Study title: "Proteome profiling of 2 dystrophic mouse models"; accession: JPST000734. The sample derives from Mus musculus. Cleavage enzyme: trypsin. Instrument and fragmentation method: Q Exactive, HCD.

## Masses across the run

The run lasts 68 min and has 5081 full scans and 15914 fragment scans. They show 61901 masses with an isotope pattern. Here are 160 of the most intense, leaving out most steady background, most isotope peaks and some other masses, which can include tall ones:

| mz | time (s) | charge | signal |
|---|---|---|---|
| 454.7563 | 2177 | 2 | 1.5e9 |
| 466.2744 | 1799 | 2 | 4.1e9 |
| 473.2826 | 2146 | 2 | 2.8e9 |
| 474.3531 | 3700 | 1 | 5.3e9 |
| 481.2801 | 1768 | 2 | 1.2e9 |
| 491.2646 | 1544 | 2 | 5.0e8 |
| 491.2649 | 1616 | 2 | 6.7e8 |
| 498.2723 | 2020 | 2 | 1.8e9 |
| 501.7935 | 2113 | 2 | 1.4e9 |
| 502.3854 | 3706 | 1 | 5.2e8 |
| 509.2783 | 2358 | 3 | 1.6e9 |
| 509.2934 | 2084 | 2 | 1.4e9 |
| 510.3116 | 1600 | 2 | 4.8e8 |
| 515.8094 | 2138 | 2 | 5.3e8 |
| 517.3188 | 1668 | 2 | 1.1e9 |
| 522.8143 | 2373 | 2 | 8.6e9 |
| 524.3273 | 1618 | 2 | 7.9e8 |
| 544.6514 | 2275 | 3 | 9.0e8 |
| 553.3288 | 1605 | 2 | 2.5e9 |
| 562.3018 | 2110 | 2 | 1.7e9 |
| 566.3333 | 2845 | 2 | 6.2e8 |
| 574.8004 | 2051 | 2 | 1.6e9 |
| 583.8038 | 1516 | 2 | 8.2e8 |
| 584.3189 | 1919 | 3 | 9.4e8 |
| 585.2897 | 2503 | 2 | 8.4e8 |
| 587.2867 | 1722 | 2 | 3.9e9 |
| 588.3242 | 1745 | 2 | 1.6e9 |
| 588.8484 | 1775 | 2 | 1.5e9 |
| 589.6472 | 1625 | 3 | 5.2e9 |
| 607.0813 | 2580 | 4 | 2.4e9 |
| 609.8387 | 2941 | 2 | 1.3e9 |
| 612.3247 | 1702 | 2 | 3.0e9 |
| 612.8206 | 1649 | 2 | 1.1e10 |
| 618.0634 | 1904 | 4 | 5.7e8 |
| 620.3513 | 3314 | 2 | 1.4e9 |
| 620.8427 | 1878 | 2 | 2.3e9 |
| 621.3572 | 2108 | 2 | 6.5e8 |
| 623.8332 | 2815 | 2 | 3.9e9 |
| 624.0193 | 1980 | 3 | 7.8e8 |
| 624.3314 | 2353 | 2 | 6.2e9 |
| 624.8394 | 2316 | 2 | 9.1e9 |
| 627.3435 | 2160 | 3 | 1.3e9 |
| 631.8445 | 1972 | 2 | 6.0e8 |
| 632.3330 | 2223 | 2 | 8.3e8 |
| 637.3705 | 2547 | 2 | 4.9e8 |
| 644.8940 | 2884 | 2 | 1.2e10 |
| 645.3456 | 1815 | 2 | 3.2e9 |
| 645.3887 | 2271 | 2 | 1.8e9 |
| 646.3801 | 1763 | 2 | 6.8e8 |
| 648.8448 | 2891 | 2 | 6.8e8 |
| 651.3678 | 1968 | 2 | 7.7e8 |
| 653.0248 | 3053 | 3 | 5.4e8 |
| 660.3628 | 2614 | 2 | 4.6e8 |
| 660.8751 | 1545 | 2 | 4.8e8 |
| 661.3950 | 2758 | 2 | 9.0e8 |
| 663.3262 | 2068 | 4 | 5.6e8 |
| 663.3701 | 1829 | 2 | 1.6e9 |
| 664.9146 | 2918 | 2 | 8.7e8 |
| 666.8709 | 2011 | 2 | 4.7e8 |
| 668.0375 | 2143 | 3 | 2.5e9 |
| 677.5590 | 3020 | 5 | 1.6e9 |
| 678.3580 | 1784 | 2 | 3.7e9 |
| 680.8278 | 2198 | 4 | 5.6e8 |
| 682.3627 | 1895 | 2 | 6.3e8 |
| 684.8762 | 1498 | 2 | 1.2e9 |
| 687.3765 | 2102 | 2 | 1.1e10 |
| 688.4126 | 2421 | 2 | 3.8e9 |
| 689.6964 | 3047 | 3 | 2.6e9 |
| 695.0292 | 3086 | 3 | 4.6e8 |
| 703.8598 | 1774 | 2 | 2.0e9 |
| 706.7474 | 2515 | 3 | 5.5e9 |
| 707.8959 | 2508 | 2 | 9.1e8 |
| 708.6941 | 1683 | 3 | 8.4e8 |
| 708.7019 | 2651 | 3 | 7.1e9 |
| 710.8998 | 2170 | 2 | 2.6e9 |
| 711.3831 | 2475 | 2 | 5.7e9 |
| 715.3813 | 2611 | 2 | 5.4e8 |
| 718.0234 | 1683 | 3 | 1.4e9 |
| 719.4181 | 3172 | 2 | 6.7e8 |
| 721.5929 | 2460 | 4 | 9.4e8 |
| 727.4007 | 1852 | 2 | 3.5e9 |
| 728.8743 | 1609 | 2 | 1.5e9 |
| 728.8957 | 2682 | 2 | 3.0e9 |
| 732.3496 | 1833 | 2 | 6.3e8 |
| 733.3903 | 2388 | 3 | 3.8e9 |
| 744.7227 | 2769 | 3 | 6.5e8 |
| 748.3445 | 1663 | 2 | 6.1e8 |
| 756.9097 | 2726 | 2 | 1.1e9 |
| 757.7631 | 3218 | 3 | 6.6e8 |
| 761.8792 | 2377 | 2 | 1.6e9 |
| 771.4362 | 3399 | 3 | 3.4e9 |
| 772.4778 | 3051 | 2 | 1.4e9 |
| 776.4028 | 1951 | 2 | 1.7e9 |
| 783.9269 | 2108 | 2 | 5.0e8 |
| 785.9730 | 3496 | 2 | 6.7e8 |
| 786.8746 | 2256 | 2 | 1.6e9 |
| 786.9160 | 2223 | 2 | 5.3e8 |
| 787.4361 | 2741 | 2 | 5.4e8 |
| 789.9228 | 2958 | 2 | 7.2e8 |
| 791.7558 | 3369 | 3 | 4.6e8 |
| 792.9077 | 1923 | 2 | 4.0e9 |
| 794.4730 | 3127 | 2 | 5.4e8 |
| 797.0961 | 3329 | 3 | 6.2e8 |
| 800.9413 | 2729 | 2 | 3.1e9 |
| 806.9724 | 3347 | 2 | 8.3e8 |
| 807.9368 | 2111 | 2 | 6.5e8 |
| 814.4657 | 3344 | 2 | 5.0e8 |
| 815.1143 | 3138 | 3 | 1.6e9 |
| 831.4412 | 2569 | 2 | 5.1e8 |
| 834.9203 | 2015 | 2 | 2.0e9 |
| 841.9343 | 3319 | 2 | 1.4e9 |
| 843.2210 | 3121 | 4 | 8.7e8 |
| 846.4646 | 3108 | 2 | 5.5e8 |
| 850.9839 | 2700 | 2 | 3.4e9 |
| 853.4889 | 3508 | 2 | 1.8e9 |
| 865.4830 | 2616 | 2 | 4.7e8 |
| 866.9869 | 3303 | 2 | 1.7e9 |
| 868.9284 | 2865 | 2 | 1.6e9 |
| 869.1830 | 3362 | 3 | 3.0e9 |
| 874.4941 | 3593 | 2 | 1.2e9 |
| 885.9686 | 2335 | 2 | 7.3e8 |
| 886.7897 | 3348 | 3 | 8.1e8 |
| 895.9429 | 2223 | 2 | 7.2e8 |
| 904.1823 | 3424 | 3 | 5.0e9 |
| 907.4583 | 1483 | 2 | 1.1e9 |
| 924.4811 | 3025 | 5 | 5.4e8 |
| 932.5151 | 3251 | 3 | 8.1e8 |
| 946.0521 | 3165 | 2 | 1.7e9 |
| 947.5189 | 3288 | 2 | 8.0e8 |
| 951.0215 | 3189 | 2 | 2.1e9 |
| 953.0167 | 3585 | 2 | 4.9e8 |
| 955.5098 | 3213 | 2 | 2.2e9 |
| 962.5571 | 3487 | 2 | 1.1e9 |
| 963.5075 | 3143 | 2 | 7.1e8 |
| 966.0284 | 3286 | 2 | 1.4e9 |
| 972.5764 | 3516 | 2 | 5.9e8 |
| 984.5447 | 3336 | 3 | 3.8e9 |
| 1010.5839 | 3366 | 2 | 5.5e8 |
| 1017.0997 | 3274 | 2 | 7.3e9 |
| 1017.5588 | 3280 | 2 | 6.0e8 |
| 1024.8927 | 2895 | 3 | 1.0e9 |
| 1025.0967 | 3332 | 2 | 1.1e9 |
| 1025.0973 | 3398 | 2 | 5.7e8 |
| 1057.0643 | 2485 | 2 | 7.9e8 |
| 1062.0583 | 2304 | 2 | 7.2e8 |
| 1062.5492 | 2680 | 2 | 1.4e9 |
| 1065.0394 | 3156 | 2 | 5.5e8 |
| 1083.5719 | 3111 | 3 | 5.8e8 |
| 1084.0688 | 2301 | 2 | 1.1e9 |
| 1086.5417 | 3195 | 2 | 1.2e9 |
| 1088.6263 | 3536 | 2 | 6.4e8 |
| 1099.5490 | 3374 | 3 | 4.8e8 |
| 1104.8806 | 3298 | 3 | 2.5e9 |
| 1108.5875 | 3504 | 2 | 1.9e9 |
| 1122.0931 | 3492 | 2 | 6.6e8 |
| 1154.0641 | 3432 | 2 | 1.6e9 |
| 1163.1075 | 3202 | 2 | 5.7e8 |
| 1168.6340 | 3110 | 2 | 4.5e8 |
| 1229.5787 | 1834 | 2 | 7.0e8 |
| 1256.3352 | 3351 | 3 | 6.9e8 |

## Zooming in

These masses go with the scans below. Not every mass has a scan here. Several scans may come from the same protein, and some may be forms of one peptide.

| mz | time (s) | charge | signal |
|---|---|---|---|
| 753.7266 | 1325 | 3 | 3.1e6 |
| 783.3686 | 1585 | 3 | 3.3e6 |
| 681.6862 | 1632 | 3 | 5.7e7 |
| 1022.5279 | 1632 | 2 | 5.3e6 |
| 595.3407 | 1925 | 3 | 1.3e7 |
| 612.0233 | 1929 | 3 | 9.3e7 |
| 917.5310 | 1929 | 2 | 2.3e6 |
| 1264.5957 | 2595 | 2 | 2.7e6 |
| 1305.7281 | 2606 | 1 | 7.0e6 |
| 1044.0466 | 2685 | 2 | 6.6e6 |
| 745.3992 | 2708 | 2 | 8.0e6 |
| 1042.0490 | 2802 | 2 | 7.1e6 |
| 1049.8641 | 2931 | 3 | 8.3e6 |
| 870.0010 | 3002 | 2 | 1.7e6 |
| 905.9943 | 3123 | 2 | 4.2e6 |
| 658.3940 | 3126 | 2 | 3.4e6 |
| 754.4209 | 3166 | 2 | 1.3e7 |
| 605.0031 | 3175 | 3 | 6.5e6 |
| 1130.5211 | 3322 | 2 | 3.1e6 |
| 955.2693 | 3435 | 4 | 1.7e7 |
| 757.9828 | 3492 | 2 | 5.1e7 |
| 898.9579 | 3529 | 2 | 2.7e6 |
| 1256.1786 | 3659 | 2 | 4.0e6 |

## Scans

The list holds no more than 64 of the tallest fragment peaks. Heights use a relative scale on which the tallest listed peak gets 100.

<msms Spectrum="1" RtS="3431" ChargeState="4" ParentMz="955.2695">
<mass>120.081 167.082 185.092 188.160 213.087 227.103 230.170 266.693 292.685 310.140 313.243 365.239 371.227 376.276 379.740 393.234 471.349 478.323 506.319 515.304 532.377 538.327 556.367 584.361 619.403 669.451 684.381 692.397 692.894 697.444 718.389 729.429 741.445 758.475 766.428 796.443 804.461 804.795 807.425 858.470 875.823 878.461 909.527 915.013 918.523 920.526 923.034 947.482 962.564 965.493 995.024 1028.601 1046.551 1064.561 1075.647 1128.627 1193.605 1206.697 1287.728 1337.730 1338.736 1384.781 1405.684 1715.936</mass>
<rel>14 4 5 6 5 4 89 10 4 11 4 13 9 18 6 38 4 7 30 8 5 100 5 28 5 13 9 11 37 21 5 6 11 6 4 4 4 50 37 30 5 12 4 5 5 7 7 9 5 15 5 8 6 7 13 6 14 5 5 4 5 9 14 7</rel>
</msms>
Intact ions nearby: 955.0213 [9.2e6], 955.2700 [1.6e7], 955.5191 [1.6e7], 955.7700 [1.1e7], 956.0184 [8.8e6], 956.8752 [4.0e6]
Best match: [TMT6plex]-YLWDASVEPDPEK[TMT6plex]IPSFPPDLGFPERK[TMT6plex] isolated at M+1
Confidence: 90%
Peak assignments: 120.081 imm(F), 167.082 int. PS-H2O, 185.092 int. PS, 213.087 int. PD, 227.103 int. EP, 230.170 cleaved tag, 266.693 y2 2+, 310.140 int. PDP, 365.239 a1, 371.227 y4-NH3 2+, 376.276 y1, 379.740 y4 2+, 393.234 b1, 471.349 int. K[TMT6plex]I, 478.323 a2, 506.319 b2, 532.377 y2, 538.327 y7 2+, 584.361 int. PEK[TMT6plex], 684.381 y10-NH3 2+, 692.397 b3, 692.894 y10 2+, 697.444 int. PEK[TMT6plex]I, 729.429 y15 3+, 741.445 y4-NH3, 758.475 y4, 766.428 y11 2+, 796.443 int. PDPEK[TMT6plex], 804.795 y17 3+, 807.425 b4, 858.470 y13 2+, 878.461 b5, 909.527 int. PDPEK[TMT6plex]I, 915.013 y14 2+, 947.482 b6-H2O, 962.564 y6, 965.493 b6, 995.024 b13 2+, 1046.551 b7-H2O, 1064.561 b7, 1075.647 y7, 1193.605 b8, 1206.697 y17 2+, 1287.728 y9, 1384.781 y10, 1405.684 b10, 1715.936 y13

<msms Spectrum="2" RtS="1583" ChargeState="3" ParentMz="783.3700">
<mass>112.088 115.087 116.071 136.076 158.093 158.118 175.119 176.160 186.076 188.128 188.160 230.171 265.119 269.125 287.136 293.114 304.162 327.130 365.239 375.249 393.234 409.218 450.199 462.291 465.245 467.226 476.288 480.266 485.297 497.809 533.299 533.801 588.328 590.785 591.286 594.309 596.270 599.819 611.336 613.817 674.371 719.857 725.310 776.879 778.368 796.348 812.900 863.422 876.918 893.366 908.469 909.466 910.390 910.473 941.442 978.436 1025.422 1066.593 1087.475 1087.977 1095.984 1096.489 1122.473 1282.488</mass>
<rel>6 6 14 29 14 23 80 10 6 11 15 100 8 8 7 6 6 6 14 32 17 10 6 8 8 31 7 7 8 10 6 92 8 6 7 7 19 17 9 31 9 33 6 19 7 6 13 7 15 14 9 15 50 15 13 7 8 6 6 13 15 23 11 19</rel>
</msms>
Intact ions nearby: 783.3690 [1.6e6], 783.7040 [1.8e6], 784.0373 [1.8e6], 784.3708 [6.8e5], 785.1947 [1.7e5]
Best match: [TMT6plex]-YSNK[TMT6plex]DC[Carbamidomethyl]PDNAEEYER
Confidence: 99%
From: Cytoplasmic FMR1-interacting protein 1 (Cyfip1, Q7TMB8)
Peak assignments: 112.088 imm(R-NH3), 136.076 imm(Y), 158.093 y1-NH3, 175.119 y1, 230.171 cleaved tag, 265.119 int. EY-CO, 287.136 y2-NH3, 293.114 int. EY, 304.162 y2, 327.130 int. PDN, 365.239 a1, 393.234 b1, 450.199 y3-NH3, 467.226 y3, 476.288 b4 2+, 480.266 b2, 533.801 b5 2+, 594.309 b3, 596.270 y4, 613.817 b6 2+, 674.371 int. SNK[TMT6plex]D, 719.857 b8 2+, 725.310 y5, 776.879 b9 2+, 796.348 y6, 876.918 b11 2+, 893.366 y7-NH3, 910.390 y7, 941.442 b12 2+, 978.436 y14 2+, 1025.422 y8, 1066.593 b5, 1122.473 y9

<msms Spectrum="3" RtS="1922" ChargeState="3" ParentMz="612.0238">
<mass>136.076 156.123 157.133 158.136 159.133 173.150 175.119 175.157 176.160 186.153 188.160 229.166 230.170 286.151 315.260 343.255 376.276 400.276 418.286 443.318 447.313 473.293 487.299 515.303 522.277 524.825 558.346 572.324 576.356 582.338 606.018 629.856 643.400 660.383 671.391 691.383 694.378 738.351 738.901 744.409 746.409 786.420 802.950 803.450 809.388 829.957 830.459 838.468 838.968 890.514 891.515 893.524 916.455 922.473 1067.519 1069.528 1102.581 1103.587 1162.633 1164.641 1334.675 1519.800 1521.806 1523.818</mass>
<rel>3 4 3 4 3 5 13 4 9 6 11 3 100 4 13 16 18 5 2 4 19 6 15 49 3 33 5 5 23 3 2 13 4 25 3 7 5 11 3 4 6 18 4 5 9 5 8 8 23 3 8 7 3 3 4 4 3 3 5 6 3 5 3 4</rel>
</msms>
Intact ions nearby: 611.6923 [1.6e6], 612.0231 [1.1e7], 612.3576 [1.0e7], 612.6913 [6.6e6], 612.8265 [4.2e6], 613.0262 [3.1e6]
Best match: [TMT6plex]-LGDGVDK[TMT6plex]DEAK[TMT6plex]
Confidence: 99%
From: Cytochrome c oxidase assembly factor 7 (Coa7, Q921H9)
Peak assignments: 230.170 cleaved tag, 315.260 a1, 343.255 b1, 376.276 y1, 400.276 b2, 447.313 y2, 473.293 int. DK[TMT6plex], 515.303 b3, 524.825 y5 2+, 558.346 y3-H2O, 572.324 b4, 576.356 y3, 582.338 y6 2+, 606.018 p-H2O 3+, 629.856 b8 2+, 643.400 a5, 660.383 y8 2+, 671.391 b5, 691.383 y4, 694.378 b9 2+, 746.409 y10 2+, 786.420 b6

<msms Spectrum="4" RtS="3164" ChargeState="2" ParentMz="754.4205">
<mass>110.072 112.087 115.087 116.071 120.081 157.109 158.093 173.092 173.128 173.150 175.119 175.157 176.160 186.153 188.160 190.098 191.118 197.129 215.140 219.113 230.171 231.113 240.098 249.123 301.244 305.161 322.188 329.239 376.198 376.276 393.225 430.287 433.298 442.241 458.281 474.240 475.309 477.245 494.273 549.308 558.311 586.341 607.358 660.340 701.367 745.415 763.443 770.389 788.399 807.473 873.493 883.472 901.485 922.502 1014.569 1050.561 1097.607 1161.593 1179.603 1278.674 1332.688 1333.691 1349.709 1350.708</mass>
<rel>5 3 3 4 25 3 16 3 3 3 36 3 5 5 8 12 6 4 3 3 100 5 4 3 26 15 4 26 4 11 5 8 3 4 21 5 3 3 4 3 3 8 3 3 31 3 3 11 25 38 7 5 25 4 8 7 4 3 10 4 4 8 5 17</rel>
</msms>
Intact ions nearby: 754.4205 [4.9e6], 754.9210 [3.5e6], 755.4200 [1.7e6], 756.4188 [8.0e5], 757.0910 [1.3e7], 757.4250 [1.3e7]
Best match: [TMT6plex]-VEQDSLLTAFR
Confidence: 99%
From: Ataxin-10 (Atxn10, P28658)
Peak assignments: 112.087 imm(R-NH3), 120.081 imm(F), 157.109 y1-H2O, 158.093 y1-NH3, 173.092 int. TA, 175.119 y1, 191.118 int. AF-CO, 197.129 int. LT-H2O, 215.140 int. LT, 219.113 int. AF, 230.171 cleaved tag, 301.244 a1, 305.161 y2-NH3, 322.188 y2, 329.239 b1, 376.198 y3-NH3, 393.225 y3, 430.287 a2, 458.281 b2, 477.245 y4-NH3, 494.273 y4, 586.341 b3, 607.358 y5, 701.367 b4, 745.415 p-H2O 2+, 770.389 b5-H2O, 788.399 b5, 807.473 y7, 873.493 a6, 883.472 b6-H2O, 901.485 b6, 922.502 y8, 1014.569 b7, 1050.561 y9, 1097.607 b8-H2O, 1161.593 y10-H2O, 1179.603 y10

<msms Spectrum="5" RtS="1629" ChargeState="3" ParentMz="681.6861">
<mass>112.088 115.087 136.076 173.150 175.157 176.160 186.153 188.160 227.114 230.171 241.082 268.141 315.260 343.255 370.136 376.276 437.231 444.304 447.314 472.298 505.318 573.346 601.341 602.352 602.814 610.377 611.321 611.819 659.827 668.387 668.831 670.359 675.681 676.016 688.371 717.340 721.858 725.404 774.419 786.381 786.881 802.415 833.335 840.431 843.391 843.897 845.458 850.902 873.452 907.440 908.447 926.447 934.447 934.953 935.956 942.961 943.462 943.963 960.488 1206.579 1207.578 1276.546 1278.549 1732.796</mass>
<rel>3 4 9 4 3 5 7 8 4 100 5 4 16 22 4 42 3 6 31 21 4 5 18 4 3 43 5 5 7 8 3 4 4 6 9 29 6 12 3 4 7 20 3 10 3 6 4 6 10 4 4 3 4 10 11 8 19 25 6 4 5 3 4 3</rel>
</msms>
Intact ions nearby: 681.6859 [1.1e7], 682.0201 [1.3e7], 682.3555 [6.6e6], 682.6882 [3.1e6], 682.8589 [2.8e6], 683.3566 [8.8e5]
Best match: [TMT6plex]-LEESNASSRDDYAK[TMT6plex]
Confidence: 99%
From: Protein phosphatase 1 regulatory subunit 3A (Ppp1r3a, Q99MR9)
Peak assignments: 112.088 imm(R-NH3), 136.076 imm(Y), 230.171 cleaved tag, 315.260 a1, 343.255 b1, 376.276 y1, 444.304 a2, 447.314 y2, 472.298 b2, 573.346 a3, 601.341 b3, 610.377 y3, 659.827 b10 2+, 670.359 b4-H2O, 675.681 p-H2O 3+, 676.016 p-NH3 3+, 688.371 b4, 717.340 b11 2+, 721.858 y11 2+, 725.404 y4, 774.419 a5, 786.381 y12 2+, 786.881 y12 2+ isotope, 802.415 b5, 840.431 y5, 845.458 a6, 850.902 y13 2+, 873.452 b6, 943.462 b7-NH3, 960.488 b7

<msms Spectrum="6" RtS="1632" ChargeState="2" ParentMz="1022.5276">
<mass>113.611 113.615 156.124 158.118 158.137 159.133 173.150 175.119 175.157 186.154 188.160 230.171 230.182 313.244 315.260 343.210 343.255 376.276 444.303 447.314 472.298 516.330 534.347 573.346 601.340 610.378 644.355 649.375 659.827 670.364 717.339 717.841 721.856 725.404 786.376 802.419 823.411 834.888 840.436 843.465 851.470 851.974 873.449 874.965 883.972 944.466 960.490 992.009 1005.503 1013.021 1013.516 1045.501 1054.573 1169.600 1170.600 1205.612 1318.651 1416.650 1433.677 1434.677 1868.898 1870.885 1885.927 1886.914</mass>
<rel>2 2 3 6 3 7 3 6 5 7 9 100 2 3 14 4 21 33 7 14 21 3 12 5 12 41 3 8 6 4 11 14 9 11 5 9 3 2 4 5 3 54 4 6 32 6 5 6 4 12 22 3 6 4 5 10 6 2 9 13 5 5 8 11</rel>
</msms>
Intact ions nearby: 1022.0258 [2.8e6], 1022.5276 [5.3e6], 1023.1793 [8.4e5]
Best match: [TMT6plex]-LEESNASSRDDYAK[TMT6plex] isolated at M+1
Confidence: 99%
From: Protein phosphatase 1 regulatory subunit 3A (Ppp1r3a, Q99MR9)
Peak assignments: 230.171 cleaved tag, 315.260 a1, 343.255 b1, 376.276 y1, 444.303 a2, 447.314 y2, 472.298 b2, 573.346 a3, 601.340 b3, 610.378 y3, 659.827 b10 2+, 670.364 b4-H2O, 717.339 b11 2+, 717.841 b11 2+ isotope, 721.856 y11 2+, 725.404 y4, 786.376 y12 2+, 802.419 b5, 823.411 y5-NH3, 840.436 y5, 873.449 b6, 960.490 b7, 1013.021 p-H2O 2+, 1013.516 p-NH3 2+, 1170.600 y8, 1318.651 b10, 1416.650 b11-NH3, 1433.677 b11, 1434.677 b11 isotope

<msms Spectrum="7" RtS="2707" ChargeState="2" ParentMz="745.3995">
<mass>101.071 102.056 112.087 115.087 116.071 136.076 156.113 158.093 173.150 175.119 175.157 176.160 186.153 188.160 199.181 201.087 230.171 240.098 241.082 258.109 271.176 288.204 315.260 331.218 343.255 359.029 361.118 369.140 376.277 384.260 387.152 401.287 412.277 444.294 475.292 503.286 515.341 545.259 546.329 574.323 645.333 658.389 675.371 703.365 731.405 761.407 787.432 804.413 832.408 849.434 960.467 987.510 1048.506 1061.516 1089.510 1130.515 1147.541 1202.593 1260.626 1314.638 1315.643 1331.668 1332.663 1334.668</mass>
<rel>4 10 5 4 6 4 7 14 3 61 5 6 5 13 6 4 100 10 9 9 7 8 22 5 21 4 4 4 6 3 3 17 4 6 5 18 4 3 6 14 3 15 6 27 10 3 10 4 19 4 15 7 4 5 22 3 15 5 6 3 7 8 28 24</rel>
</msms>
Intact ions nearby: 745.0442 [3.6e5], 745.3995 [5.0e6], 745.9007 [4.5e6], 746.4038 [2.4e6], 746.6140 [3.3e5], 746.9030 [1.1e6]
Best match: [TMT6plex]-LC[Carbamidomethyl]AEEQELLR
Confidence: 99%
From: Cell division cycle protein 16 homolog (Cdc16, Q8R349)
Peak assignments: 101.071 imm(Q), 102.056 imm(E), 112.087 imm(R-NH3), 158.093 y1-NH3, 175.119 y1, 201.087 int. AE, 230.171 cleaved tag, 240.098 int. EQ-H2O, 258.109 int. EQ, 271.176 y2-NH3, 288.204 y2, 315.260 a1, 343.255 b1, 361.118 int. C[Carbamidomethyl]AE, 369.140 int. EEQ-H2O, 384.260 y3-NH3, 387.152 int. EEQ, 401.287 y3, 475.292 a2, 503.286 b2, 546.329 a3, 574.323 b3, 658.389 y5, 675.371 a4, 703.365 b4, 787.432 y6, 804.413 a5, 832.408 b5, 960.467 b6, 987.510 y8, 1061.516 a7, 1089.510 b7, 1130.515 y9-NH3, 1147.541 y9, 1202.593 b8

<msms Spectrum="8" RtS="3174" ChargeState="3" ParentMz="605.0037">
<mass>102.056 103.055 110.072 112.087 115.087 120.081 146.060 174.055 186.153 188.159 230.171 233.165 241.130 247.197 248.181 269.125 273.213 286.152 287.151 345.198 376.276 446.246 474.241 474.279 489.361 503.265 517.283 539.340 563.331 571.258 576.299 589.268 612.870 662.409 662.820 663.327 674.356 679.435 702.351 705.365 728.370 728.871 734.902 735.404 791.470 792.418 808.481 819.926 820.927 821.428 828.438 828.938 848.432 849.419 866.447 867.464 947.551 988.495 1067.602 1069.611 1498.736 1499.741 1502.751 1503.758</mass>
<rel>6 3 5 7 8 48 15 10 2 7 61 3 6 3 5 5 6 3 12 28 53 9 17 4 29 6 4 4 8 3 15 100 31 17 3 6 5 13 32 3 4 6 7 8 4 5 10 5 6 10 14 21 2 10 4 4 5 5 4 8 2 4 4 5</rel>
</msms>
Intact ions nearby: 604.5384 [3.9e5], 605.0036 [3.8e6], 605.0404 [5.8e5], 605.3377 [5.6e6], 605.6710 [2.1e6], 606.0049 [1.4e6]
Best match: [TMT6plex]-DEDLFREW[Trp->Kynurenin]LK[TMT6plex]
Confidence: 90%
From: Barrier-to-autointegration factor (Banf1, O54962)
Peak assignments: 102.056 imm(E), 112.087 imm(R-NH3), 120.081 imm(F), 230.171 cleaved tag, 286.152 int. RE, 345.198 b1, 376.276 y1, 446.246 a2, 474.241 b2, 474.279 y5-NH3 2+, 489.361 y2, 503.265 b6 2+, 571.258 b3-H2O, 589.268 b3, 612.870 y7 2+, 662.409 y3-NH3, 662.820 b8 2+, 674.356 a4, 679.435 y3, 702.351 b4, 734.902 y9 2+, 735.404 y9 2+ isotope, 808.481 y4, 821.428 a5, 849.419 b5, 947.551 y5-NH3, 988.495 b6-NH3

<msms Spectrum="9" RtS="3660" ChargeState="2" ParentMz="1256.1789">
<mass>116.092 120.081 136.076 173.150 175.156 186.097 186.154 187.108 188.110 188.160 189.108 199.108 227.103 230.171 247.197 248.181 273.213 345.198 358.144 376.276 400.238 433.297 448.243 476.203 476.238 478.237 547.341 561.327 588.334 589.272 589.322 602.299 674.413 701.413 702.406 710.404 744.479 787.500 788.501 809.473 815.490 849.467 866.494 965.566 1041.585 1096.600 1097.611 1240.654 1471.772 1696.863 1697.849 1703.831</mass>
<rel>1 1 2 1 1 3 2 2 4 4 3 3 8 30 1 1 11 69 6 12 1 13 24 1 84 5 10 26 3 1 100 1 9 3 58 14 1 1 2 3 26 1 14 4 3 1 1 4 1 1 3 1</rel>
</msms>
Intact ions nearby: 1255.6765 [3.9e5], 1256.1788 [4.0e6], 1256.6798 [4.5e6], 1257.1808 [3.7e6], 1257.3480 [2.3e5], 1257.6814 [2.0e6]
Best match: [TMT6plex]-DMIILPEMVGSMVGVYNGK[TMT6plex]
Confidence: 99%
From: Small ribosomal subunit protein uS19 (Rps15, P62843)
Peak assignments: 136.076 imm(Y), 199.108 int. PE-CO, 227.103 int. PE, 230.171 cleaved tag, 345.198 b1, 358.144 int. PEM, 376.276 y1, 433.297 y2, 448.243 a2, 476.238 b2, 547.341 y3, 561.327 a3, 589.322 b3, 674.413 a4, 702.406 b4, 710.404 y4, 787.500 a5, 809.473 y5, 815.490 b5, 849.467 y6-NH3, 866.494 y6, 965.566 y7, 1041.585 b7, 1096.600 y8, 1097.611 y8 isotope, 1240.654 y10, 1696.863 y14

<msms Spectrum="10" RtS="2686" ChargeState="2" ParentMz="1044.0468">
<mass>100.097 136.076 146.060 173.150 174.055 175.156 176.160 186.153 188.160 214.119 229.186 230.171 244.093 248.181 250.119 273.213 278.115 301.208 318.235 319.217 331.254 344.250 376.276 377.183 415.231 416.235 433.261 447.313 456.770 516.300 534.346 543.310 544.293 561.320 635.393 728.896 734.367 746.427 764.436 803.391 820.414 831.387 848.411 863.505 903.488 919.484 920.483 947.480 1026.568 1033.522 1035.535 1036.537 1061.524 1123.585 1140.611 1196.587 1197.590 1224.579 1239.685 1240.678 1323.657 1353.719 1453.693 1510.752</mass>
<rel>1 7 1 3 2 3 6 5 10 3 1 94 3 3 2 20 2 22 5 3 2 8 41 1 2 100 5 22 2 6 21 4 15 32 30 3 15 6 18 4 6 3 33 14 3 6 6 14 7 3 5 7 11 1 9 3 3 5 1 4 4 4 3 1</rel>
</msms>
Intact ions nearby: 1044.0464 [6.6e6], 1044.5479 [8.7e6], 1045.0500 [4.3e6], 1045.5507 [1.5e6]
Best match: [TMT6plex]-ADQW[Trp->Kynurenin]NVNYVETSAK[TMT6plex]
Confidence: 90%
From: Ras-related protein Ral-A (Rala, P63321)
Peak assignments: 136.076 imm(Y), 214.119 int. NV, 230.171 cleaved tag, 244.093 int. DQ, 250.119 int. NY-CO, 273.213 a1, 278.115 int. NY, 301.208 b1, 376.276 y1, 377.183 int. VNY, 416.235 b2, 447.313 y2, 516.300 a3, 534.346 y3, 544.293 b3, 635.393 y4, 734.367 b4, 746.427 y5-H2O, 764.436 y5, 820.414 a5, 831.387 b5-NH3, 848.411 b5, 863.505 y6, 919.484 a6, 920.483 a6 isotope, 947.480 b6, 1026.568 y7, 1033.522 a7, 1035.535 p-NH3 2+, 1061.524 b7, 1123.585 y8-NH3, 1140.611 y8, 1196.587 a8, 1197.590 a8 isotope, 1224.579 b8, 1239.685 y9, 1323.657 b9, 1353.719 y10

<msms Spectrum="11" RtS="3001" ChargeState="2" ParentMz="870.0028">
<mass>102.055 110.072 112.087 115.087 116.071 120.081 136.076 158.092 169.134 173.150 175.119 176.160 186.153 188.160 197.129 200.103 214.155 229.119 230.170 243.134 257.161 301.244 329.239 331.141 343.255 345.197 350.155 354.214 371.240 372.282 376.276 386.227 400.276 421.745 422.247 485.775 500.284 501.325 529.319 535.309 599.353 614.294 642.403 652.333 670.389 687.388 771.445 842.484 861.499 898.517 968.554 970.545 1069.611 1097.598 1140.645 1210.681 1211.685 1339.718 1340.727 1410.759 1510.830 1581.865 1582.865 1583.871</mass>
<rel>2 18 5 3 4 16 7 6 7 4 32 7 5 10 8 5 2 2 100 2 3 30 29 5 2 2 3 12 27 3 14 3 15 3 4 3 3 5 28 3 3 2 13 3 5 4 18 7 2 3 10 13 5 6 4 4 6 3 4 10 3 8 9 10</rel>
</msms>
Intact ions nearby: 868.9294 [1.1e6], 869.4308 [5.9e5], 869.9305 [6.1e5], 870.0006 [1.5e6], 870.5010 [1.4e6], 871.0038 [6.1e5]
Best match: [TMT6plex]-VAELEAQVAVEPVR
Confidence: 99%
From: Homer protein homolog 3 (Homer3, Q99JP6)
Peak assignments: 102.055 imm(E), 112.087 imm(R-NH3), 158.092 y1-NH3, 169.134 int. PV-CO, 175.119 y1, 197.129 int. PV, 200.103 int. AQ, 229.119 int. VE, 230.170 cleaved tag, 243.134 int. EL, 257.161 y2-NH3, 301.244 a1, 329.239 b1, 354.214 y3-NH3, 371.240 y3, 372.282 a2, 400.276 b2, 500.284 y4, 501.325 a3, 529.319 b3, 599.353 y5, 642.403 b4, 670.389 y6, 771.445 b5, 842.484 b6, 968.554 y9, 970.545 b7, 1069.611 b8, 1097.598 y10, 1140.645 b9, 1210.681 y11, 1339.718 y12, 1340.727 y12 isotope, 1410.759 y13

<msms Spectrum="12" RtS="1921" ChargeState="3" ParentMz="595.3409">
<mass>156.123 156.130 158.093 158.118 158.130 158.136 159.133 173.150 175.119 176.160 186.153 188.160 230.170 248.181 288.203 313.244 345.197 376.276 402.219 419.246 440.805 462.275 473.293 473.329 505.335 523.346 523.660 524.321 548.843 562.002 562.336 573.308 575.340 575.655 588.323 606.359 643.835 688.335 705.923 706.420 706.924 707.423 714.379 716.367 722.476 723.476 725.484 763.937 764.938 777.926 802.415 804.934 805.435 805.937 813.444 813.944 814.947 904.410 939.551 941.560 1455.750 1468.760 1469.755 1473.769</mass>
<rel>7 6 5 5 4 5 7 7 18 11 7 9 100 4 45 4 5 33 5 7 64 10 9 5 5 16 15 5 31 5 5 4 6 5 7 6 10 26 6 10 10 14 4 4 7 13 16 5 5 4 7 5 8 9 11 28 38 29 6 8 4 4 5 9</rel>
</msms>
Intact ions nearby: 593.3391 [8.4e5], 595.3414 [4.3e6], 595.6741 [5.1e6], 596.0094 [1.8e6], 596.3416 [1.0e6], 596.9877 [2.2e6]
Best match: [TMT6plex]-DK[Succinyl]DTDK[TMT6plex]FK[TMT6plex]
Confidence: 90%
From: Eukaryotic translation initiation factor 4H (Eif4h, Q9WUK2)
Peak assignments: 230.170 cleaved tag, 345.197 b1, 376.276 y1, 440.805 y3 2+, 505.335 y2-H2O, 523.346 y2, 548.843 y5 2+, 573.308 b2, 606.359 y6 2+, 688.335 b3, 904.410 b5

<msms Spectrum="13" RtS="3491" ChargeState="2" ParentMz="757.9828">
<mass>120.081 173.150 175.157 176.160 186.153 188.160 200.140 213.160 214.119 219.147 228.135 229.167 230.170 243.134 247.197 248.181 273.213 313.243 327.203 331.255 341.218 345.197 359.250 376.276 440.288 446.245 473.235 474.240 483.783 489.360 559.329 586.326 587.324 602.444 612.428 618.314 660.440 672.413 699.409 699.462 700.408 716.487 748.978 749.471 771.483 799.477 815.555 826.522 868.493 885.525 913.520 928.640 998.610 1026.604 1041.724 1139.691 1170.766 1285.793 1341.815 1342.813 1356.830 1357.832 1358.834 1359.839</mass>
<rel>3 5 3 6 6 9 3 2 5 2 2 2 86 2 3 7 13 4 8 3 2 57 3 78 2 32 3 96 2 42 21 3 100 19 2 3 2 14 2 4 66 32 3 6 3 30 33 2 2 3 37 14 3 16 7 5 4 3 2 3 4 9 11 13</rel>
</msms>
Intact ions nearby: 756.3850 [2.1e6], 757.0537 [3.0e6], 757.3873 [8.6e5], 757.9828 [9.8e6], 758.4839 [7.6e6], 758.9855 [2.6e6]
Best match: [TMT6plex]-DQ[Deamidated]LIVNLLK[TMT6plex]
Confidence: 99%
From: L-lactate dehydrogenase A chain (Ldha, P06151)
Peak assignments: 200.140 int. NL-CO, 213.160 int. IV, 214.119 int. VN, 228.135 int. NL, 230.170 cleaved tag, 243.134 int. Q[Deamidated]L, 327.203 int. IVN, 341.218 int. NLL, 345.197 b1, 359.250 y1-NH3, 376.276 y1, 440.288 int. LIVN, 446.245 a2, 474.240 b2, 489.360 y2, 559.329 a3, 587.324 b3, 602.444 y3, 672.413 a4, 699.462 y4-NH3, 700.408 b4, 716.487 y4, 748.978 p-H2O 2+, 749.471 p-NH3 2+, 771.483 a5, 799.477 b5, 815.555 y5, 885.525 a6, 913.520 b6, 928.640 y6, 998.610 a7, 1026.604 b7, 1041.724 y7, 1139.691 b8, 1170.766 y8

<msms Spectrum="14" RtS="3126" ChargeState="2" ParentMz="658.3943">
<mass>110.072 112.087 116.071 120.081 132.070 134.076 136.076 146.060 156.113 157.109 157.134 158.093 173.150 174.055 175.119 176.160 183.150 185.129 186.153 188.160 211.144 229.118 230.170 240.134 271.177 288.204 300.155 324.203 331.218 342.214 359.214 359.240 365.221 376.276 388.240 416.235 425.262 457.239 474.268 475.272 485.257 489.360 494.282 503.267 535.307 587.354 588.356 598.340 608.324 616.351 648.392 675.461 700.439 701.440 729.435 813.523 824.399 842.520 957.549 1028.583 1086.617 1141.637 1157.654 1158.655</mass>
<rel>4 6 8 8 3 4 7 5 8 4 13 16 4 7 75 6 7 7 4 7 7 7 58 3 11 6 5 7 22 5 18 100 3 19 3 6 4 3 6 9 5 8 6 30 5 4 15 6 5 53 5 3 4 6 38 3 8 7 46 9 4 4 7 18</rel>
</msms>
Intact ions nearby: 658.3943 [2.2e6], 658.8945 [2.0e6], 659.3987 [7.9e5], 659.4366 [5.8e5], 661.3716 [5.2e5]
Best match: [TMT6plex]-EGSIILDAIR
Confidence: 99%
From: ER degradation-enhancing alpha-mannosidase-like protein 3 (Edem3, Q2HXL6)
Peak assignments: 112.087 imm(R-NH3), 157.109 y1-H2O, 157.134 int. AI-CO, 158.093 y1-NH3, 175.119 y1, 185.129 int. AI, 229.118 int. LD, 230.170 cleaved tag, 271.177 y2-NH3, 288.204 y2, 300.155 int. LDA, 331.218 a1, 342.214 y3-NH3, 359.214 b1, 359.240 y3, 388.240 a2, 416.235 b2, 457.239 y4-NH3, 474.268 y4, 475.272 a3, 485.257 b3-H2O, 503.267 b3, 587.354 y5, 588.356 a4, 598.340 b4-H2O, 616.351 b4, 700.439 y6, 701.440 a5, 729.435 b5, 813.523 y7, 842.520 b6, 957.549 b7, 1028.583 b8

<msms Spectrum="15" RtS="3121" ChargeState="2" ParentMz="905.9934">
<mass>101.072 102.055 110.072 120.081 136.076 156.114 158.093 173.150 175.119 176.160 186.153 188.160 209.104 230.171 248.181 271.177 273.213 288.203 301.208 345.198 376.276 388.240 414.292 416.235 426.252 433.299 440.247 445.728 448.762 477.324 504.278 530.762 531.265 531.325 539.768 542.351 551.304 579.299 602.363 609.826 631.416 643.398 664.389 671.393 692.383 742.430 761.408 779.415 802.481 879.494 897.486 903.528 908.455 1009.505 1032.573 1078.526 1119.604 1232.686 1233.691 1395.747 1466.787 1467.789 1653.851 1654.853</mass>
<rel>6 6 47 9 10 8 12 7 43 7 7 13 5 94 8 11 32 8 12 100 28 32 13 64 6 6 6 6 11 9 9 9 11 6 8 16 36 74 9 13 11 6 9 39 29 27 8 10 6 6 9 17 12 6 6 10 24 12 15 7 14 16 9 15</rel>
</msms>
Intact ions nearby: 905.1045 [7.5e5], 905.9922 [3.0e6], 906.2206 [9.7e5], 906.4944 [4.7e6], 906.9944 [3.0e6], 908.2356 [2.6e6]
Best match: [TMT6plex]-DAYISETSIAGSVLR
Confidence: 99%
From: Coagulation factor XIII B chain (F13b, Q07968)
Peak assignments: 102.055 imm(E), 136.076 imm(Y), 158.093 y1-NH3, 175.119 y1, 230.171 cleaved tag, 271.177 y2-NH3, 288.203 y2, 345.198 b1, 388.240 a2, 416.235 b2, 531.325 y5, 551.304 a3, 579.299 b3, 602.363 y6, 664.389 a4, 692.383 b4, 761.408 b5-H2O, 779.415 b5, 802.481 y8, 897.486 p-NH3 2+, 903.528 y9, 908.455 b6, 1009.505 b7, 1032.573 y10, 1078.526 b8-H2O, 1119.604 y11, 1232.686 y12, 1233.691 y12 isotope, 1395.747 y13, 1466.787 y14, 1467.789 y14 isotope

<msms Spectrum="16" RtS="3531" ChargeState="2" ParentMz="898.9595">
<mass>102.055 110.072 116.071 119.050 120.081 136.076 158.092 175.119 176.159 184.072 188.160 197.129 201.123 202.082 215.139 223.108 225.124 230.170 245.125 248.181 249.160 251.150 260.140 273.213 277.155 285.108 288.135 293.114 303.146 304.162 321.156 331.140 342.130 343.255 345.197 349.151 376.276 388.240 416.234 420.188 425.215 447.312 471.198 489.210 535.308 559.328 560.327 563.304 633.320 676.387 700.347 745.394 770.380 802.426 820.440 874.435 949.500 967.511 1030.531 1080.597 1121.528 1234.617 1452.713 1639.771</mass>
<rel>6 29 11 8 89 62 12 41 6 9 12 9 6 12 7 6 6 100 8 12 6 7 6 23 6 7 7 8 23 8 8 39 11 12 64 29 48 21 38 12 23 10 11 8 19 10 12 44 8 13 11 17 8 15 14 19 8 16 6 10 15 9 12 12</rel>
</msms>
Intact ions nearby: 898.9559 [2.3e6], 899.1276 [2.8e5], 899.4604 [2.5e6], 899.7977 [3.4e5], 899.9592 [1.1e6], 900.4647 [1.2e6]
Best match: [TMT6plex]-DAFLGSFLYEYSR
Confidence: 99%
From: Albumin (ALB, P02769, Bos taurus), a common contaminant
Peak assignments: 102.055 imm(E), 120.081 imm(F), 136.076 imm(Y), 158.092 y1-NH3, 175.119 y1, 230.170 cleaved tag, 245.125 y2-NH3, 249.160 int. LY-CO, 277.155 int. LY, 293.114 int. YE, 345.197 b1, 388.240 a2, 416.234 b2, 425.215 y3, 535.308 a3, 563.304 b3, 676.387 b4, 802.426 b6-H2O, 820.440 b6, 949.500 b7-H2O, 967.511 b7, 1080.597 b8, 1121.528 y9, 1234.617 y10, 1452.713 y12

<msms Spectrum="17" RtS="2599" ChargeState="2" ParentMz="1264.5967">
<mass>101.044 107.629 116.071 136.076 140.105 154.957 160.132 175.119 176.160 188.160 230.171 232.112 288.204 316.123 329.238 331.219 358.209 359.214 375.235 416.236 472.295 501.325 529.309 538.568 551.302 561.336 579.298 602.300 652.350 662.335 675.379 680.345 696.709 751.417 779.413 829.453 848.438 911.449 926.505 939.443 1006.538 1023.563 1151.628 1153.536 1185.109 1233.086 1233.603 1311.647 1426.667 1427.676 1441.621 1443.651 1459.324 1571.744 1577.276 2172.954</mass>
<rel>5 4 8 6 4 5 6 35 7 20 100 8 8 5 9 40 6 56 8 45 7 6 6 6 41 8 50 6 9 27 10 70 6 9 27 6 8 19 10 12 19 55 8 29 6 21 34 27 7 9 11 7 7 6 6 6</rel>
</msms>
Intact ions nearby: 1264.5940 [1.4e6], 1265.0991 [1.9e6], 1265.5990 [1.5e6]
Best match: [TMT6plex]-EGYTVC[Carbamidomethyl]VDC[Carbamidomethyl]QPPAM[Oxidation]NSVSLR
Confidence: 99%
From: Somatomedin-B and thrombospondin type-1 domain-containing protein (Sbspon, Q3UPR9)
Peak assignments: 136.076 imm(Y), 175.119 y1, 230.171 cleaved tag, 288.204 y2, 331.219 a1, 358.209 y3-NH3, 359.214 b1, 375.235 y3, 416.236 b2, 551.302 a3, 561.336 y5, 579.298 b3, 652.350 a4, 662.335 b4-H2O, 675.379 y6, 680.345 b4, 751.417 a5, 779.413 b5, 829.453 y8-CH4SO, 911.449 a6, 926.505 y9-CH4SO, 939.443 b6, 1023.563 y10-CH4SO, 1153.536 b8, 1311.647 y12-CH4SO, 1426.667 y13-CH4SO, 1427.676 y13-CH4SO isotope, 1441.621 b10, 1571.744 y14-H2O

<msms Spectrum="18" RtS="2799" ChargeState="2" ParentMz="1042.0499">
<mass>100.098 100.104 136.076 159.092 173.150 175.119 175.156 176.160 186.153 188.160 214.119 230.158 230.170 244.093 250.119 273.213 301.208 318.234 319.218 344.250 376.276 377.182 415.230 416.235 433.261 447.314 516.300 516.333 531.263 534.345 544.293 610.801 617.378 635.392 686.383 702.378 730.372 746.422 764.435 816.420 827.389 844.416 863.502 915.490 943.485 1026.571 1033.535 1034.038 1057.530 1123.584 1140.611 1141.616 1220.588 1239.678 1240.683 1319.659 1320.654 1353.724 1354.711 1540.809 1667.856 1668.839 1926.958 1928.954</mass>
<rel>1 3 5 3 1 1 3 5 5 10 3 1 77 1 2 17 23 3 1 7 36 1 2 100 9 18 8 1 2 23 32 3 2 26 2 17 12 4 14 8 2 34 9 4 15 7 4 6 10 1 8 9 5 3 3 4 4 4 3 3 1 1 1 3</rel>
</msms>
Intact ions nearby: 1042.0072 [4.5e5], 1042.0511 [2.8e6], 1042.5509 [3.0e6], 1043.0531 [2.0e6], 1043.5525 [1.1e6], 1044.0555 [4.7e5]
Against scan 10, the neutral mass is about 3.99 Da lighter. Recurring here: that scan's y3, y4, y5, y6, y7, y8, y9 and y10. Shifted by that mass: scan 10's b4 to 730.372, b5 to 844.416, b6 to 943.485, b7 to 1057.530, b8 to 1220.588.
Best match: [TMT6plex]-ADQWNVNYVETSAK[TMT6plex]
Confidence: 99%
From: Ras-related protein Ral-A (Rala, P63321)
Peak assignments: 136.076 imm(Y), 159.092 imm(W), 214.119 int. NV, 230.170 cleaved tag, 244.093 int. DQ, 273.213 a1, 301.208 b1, 376.276 y1, 377.182 int. VNY, 416.235 b2, 447.314 y2, 516.300 a3, 516.333 y3-H2O, 534.345 y3, 544.293 b3, 617.378 y4-H2O, 635.392 y4, 702.378 a4, 730.372 b4, 746.422 y5-H2O, 764.435 y5, 816.420 a5, 827.389 b5-NH3, 844.416 b5, 863.502 y6, 915.490 a6, 943.485 b6, 1026.571 y7, 1033.535 p-NH3 2+, 1034.038 p-NH3 2+ isotope, 1057.530 b7, 1123.584 y8-NH3, 1140.611 y8, 1141.616 y8 isotope, 1220.588 b8, 1239.678 y9, 1240.683 y9 isotope, 1319.659 b9, 1320.654 b9 isotope, 1353.724 y10, 1667.856 y12

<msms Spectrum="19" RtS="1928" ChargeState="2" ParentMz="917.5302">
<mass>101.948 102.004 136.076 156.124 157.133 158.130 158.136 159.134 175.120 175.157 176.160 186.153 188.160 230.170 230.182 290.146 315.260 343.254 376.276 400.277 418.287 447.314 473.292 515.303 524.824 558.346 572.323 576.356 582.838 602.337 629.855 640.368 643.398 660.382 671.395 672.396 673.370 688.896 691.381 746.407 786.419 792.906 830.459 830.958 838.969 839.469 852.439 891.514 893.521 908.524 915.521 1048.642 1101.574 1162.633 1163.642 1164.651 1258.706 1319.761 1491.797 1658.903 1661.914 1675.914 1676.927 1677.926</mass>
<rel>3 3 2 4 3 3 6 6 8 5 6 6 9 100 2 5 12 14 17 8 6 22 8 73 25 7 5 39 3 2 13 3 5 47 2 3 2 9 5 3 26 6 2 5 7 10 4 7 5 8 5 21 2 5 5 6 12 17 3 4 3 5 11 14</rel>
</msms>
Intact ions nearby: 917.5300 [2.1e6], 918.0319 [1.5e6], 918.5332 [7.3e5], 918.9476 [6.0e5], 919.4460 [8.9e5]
Same neutral mass as scan 3, in a different charge state and at about the same time. The peaks in common include that scan's b8 2+, y1, y2, y3, y4, y5 2+, y8 2+ and y10 2+.
Best match: [TMT6plex]-LGDGVDK[TMT6plex]DEAK[TMT6plex]
Confidence: 99%
From: Cytochrome c oxidase assembly factor 7 (Coa7, Q921H9)
Peak assignments: 230.170 cleaved tag, 315.260 a1, 343.254 b1, 376.276 y1, 400.277 b2, 447.314 y2, 473.292 int. DK[TMT6plex], 515.303 b3, 524.824 y5 2+, 558.346 y3-H2O, 572.323 b4, 576.356 y3, 602.337 int. K[TMT6plex]DE, 629.855 b8 2+, 643.398 a5, 660.382 y8 2+, 671.395 b5, 673.370 y4-H2O, 691.381 y4, 746.407 y10 2+, 786.419 b6, 908.524 p-H2O 2+, 1048.642 y5, 1258.706 b8, 1319.761 y8, 1491.797 y10

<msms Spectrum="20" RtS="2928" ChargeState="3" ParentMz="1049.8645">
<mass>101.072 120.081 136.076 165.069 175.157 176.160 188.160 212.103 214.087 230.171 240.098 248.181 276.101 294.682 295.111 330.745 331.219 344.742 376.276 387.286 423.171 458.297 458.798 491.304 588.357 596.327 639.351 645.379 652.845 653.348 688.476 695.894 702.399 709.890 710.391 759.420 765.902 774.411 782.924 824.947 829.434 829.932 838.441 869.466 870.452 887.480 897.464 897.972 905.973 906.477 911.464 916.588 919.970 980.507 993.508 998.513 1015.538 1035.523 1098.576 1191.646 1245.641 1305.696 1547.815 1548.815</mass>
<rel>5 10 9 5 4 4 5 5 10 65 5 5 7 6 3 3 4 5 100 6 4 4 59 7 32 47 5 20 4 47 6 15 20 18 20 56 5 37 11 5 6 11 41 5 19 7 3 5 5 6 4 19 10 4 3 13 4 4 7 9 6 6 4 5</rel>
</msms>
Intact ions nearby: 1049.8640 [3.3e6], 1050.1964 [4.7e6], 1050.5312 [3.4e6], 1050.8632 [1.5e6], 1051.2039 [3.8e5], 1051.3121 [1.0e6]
Best match: [TMT6plex]-TK[TMT6plex]IDC[Carbamidomethyl]DNLEQYFM[Oxidation]QQGGGPDK[TMT6plex]
Confidence: 99%
From: ATP-dependent RNA helicase DDX1 (Ddx1, Q91VR5)
Peak assignments: 101.072 imm(Q), 120.081 imm(F), 136.076 imm(Y), 212.103 int. GGP, 230.171 cleaved tag, 276.101 int. M[Oxidation]Q, 294.682 y3 2+, 295.111 int. FM[Oxidation], 331.219 b1, 344.742 b2 2+, 376.276 y1, 423.171 int. FM[Oxidation]Q, 458.798 b4 2+, 491.304 y2, 588.357 y3, 596.327 b6 2+, 645.379 y4, 653.348 b7 2+, 688.476 b2, 702.399 y5, 709.890 b8 2+, 710.391 b8 2+ isotope, 759.420 y6, 765.902 b9-NH3 2+, 774.411 b9 2+, 829.434 b10-H2O 2+, 829.932 b10-NH3 2+, 838.441 b10 2+, 869.466 y7-H2O, 870.452 y7-NH3, 887.480 y7, 911.464 b11-NH3 2+, 916.588 b4, 919.970 b11 2+, 993.508 b12 2+, 998.513 y8-NH3, 1015.538 y8, 1098.576 y9-CH4SO, 1191.646 b6, 1245.641 y10-CH4SO, 1305.696 b7, 1547.815 b9, 1548.815 b9 isotope

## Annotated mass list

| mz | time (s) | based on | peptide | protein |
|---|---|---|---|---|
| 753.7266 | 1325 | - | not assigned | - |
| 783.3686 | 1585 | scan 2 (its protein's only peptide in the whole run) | [TMT6plex]-YSNK[TMT6plex]DC[Carbamidomethyl]PDNAEEYER | Cyfip1 (rests on one peptide) |
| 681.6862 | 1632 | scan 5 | [TMT6plex]-LEESNASSRDDYAK[TMT6plex] | Ppp1r3a |
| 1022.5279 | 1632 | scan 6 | [TMT6plex]-LEESNASSRDDYAK[TMT6plex] isolated at M+1 | Ppp1r3a |
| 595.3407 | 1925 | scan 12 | [TMT6plex]-DK[Succinyl]DTDK[TMT6plex]FK[TMT6plex] | Eif4h |
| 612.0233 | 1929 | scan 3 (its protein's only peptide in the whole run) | [TMT6plex]-LGDGVDK[TMT6plex]DEAK[TMT6plex] | Coa7 (rests on one peptide) |
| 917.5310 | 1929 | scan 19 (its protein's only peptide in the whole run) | [TMT6plex]-LGDGVDK[TMT6plex]DEAK[TMT6plex] | Coa7 (rests on one peptide) |
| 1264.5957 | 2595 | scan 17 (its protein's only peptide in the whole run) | [TMT6plex]-EGYTVC[Carbamidomethyl]VDC[Carbamidomethyl]QPPAM[Oxidation]NSVSLR | Sbspon (rests on one peptide) |
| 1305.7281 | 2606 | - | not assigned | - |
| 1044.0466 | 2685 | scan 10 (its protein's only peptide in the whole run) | [TMT6plex]-ADQW[Trp->Kynurenin]NVNYVETSAK[TMT6plex] | Rala (rests on one peptide) |
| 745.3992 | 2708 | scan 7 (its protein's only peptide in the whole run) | [TMT6plex]-LC[Carbamidomethyl]AEEQELLR | Cdc16 (rests on one peptide) |
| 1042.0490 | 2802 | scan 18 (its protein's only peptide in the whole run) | [TMT6plex]-ADQWNVNYVETSAK[TMT6plex] | Rala (rests on one peptide) |
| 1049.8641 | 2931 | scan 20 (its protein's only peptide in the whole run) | [TMT6plex]-TK[TMT6plex]IDC[Carbamidomethyl]DNLEQYFM[Oxidation]QQGGGPDK[TMT6plex] | Ddx1 (rests on one peptide) |
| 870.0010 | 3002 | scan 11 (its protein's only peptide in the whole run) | [TMT6plex]-VAELEAQVAVEPVR | Homer3 (rests on one peptide) |
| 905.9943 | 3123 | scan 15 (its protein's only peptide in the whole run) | [TMT6plex]-DAYISETSIAGSVLR | F13b (rests on one peptide) |
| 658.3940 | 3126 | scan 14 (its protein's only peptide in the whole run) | [TMT6plex]-EGSIILDAIR | Edem3 (rests on one peptide) |
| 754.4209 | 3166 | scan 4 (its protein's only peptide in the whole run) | [TMT6plex]-VEQDSLLTAFR | Atxn10 (rests on one peptide) |
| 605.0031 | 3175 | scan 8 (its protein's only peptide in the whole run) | [TMT6plex]-DEDLFREW[Trp->Kynurenin]LK[TMT6plex] | Banf1 (rests on one peptide) |
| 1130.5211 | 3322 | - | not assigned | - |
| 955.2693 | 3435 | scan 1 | [TMT6plex]-YLWDASVEPDPEK[TMT6plex]IPSFPPDLGFPERK[TMT6plex] isolated at M+1 | - |
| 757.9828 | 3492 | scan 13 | [TMT6plex]-DQ[Deamidated]LIVNLLK[TMT6plex] | Ldha |
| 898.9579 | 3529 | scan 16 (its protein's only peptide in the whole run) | [TMT6plex]-DAFLGSFLYEYSR | ALB of Bos taurus, a contaminant (rests on one peptide) |
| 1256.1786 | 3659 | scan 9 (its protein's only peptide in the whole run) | [TMT6plex]-DMIILPEMVGSMVGVYNGK[TMT6plex] | Rps15 (rests on one peptide) |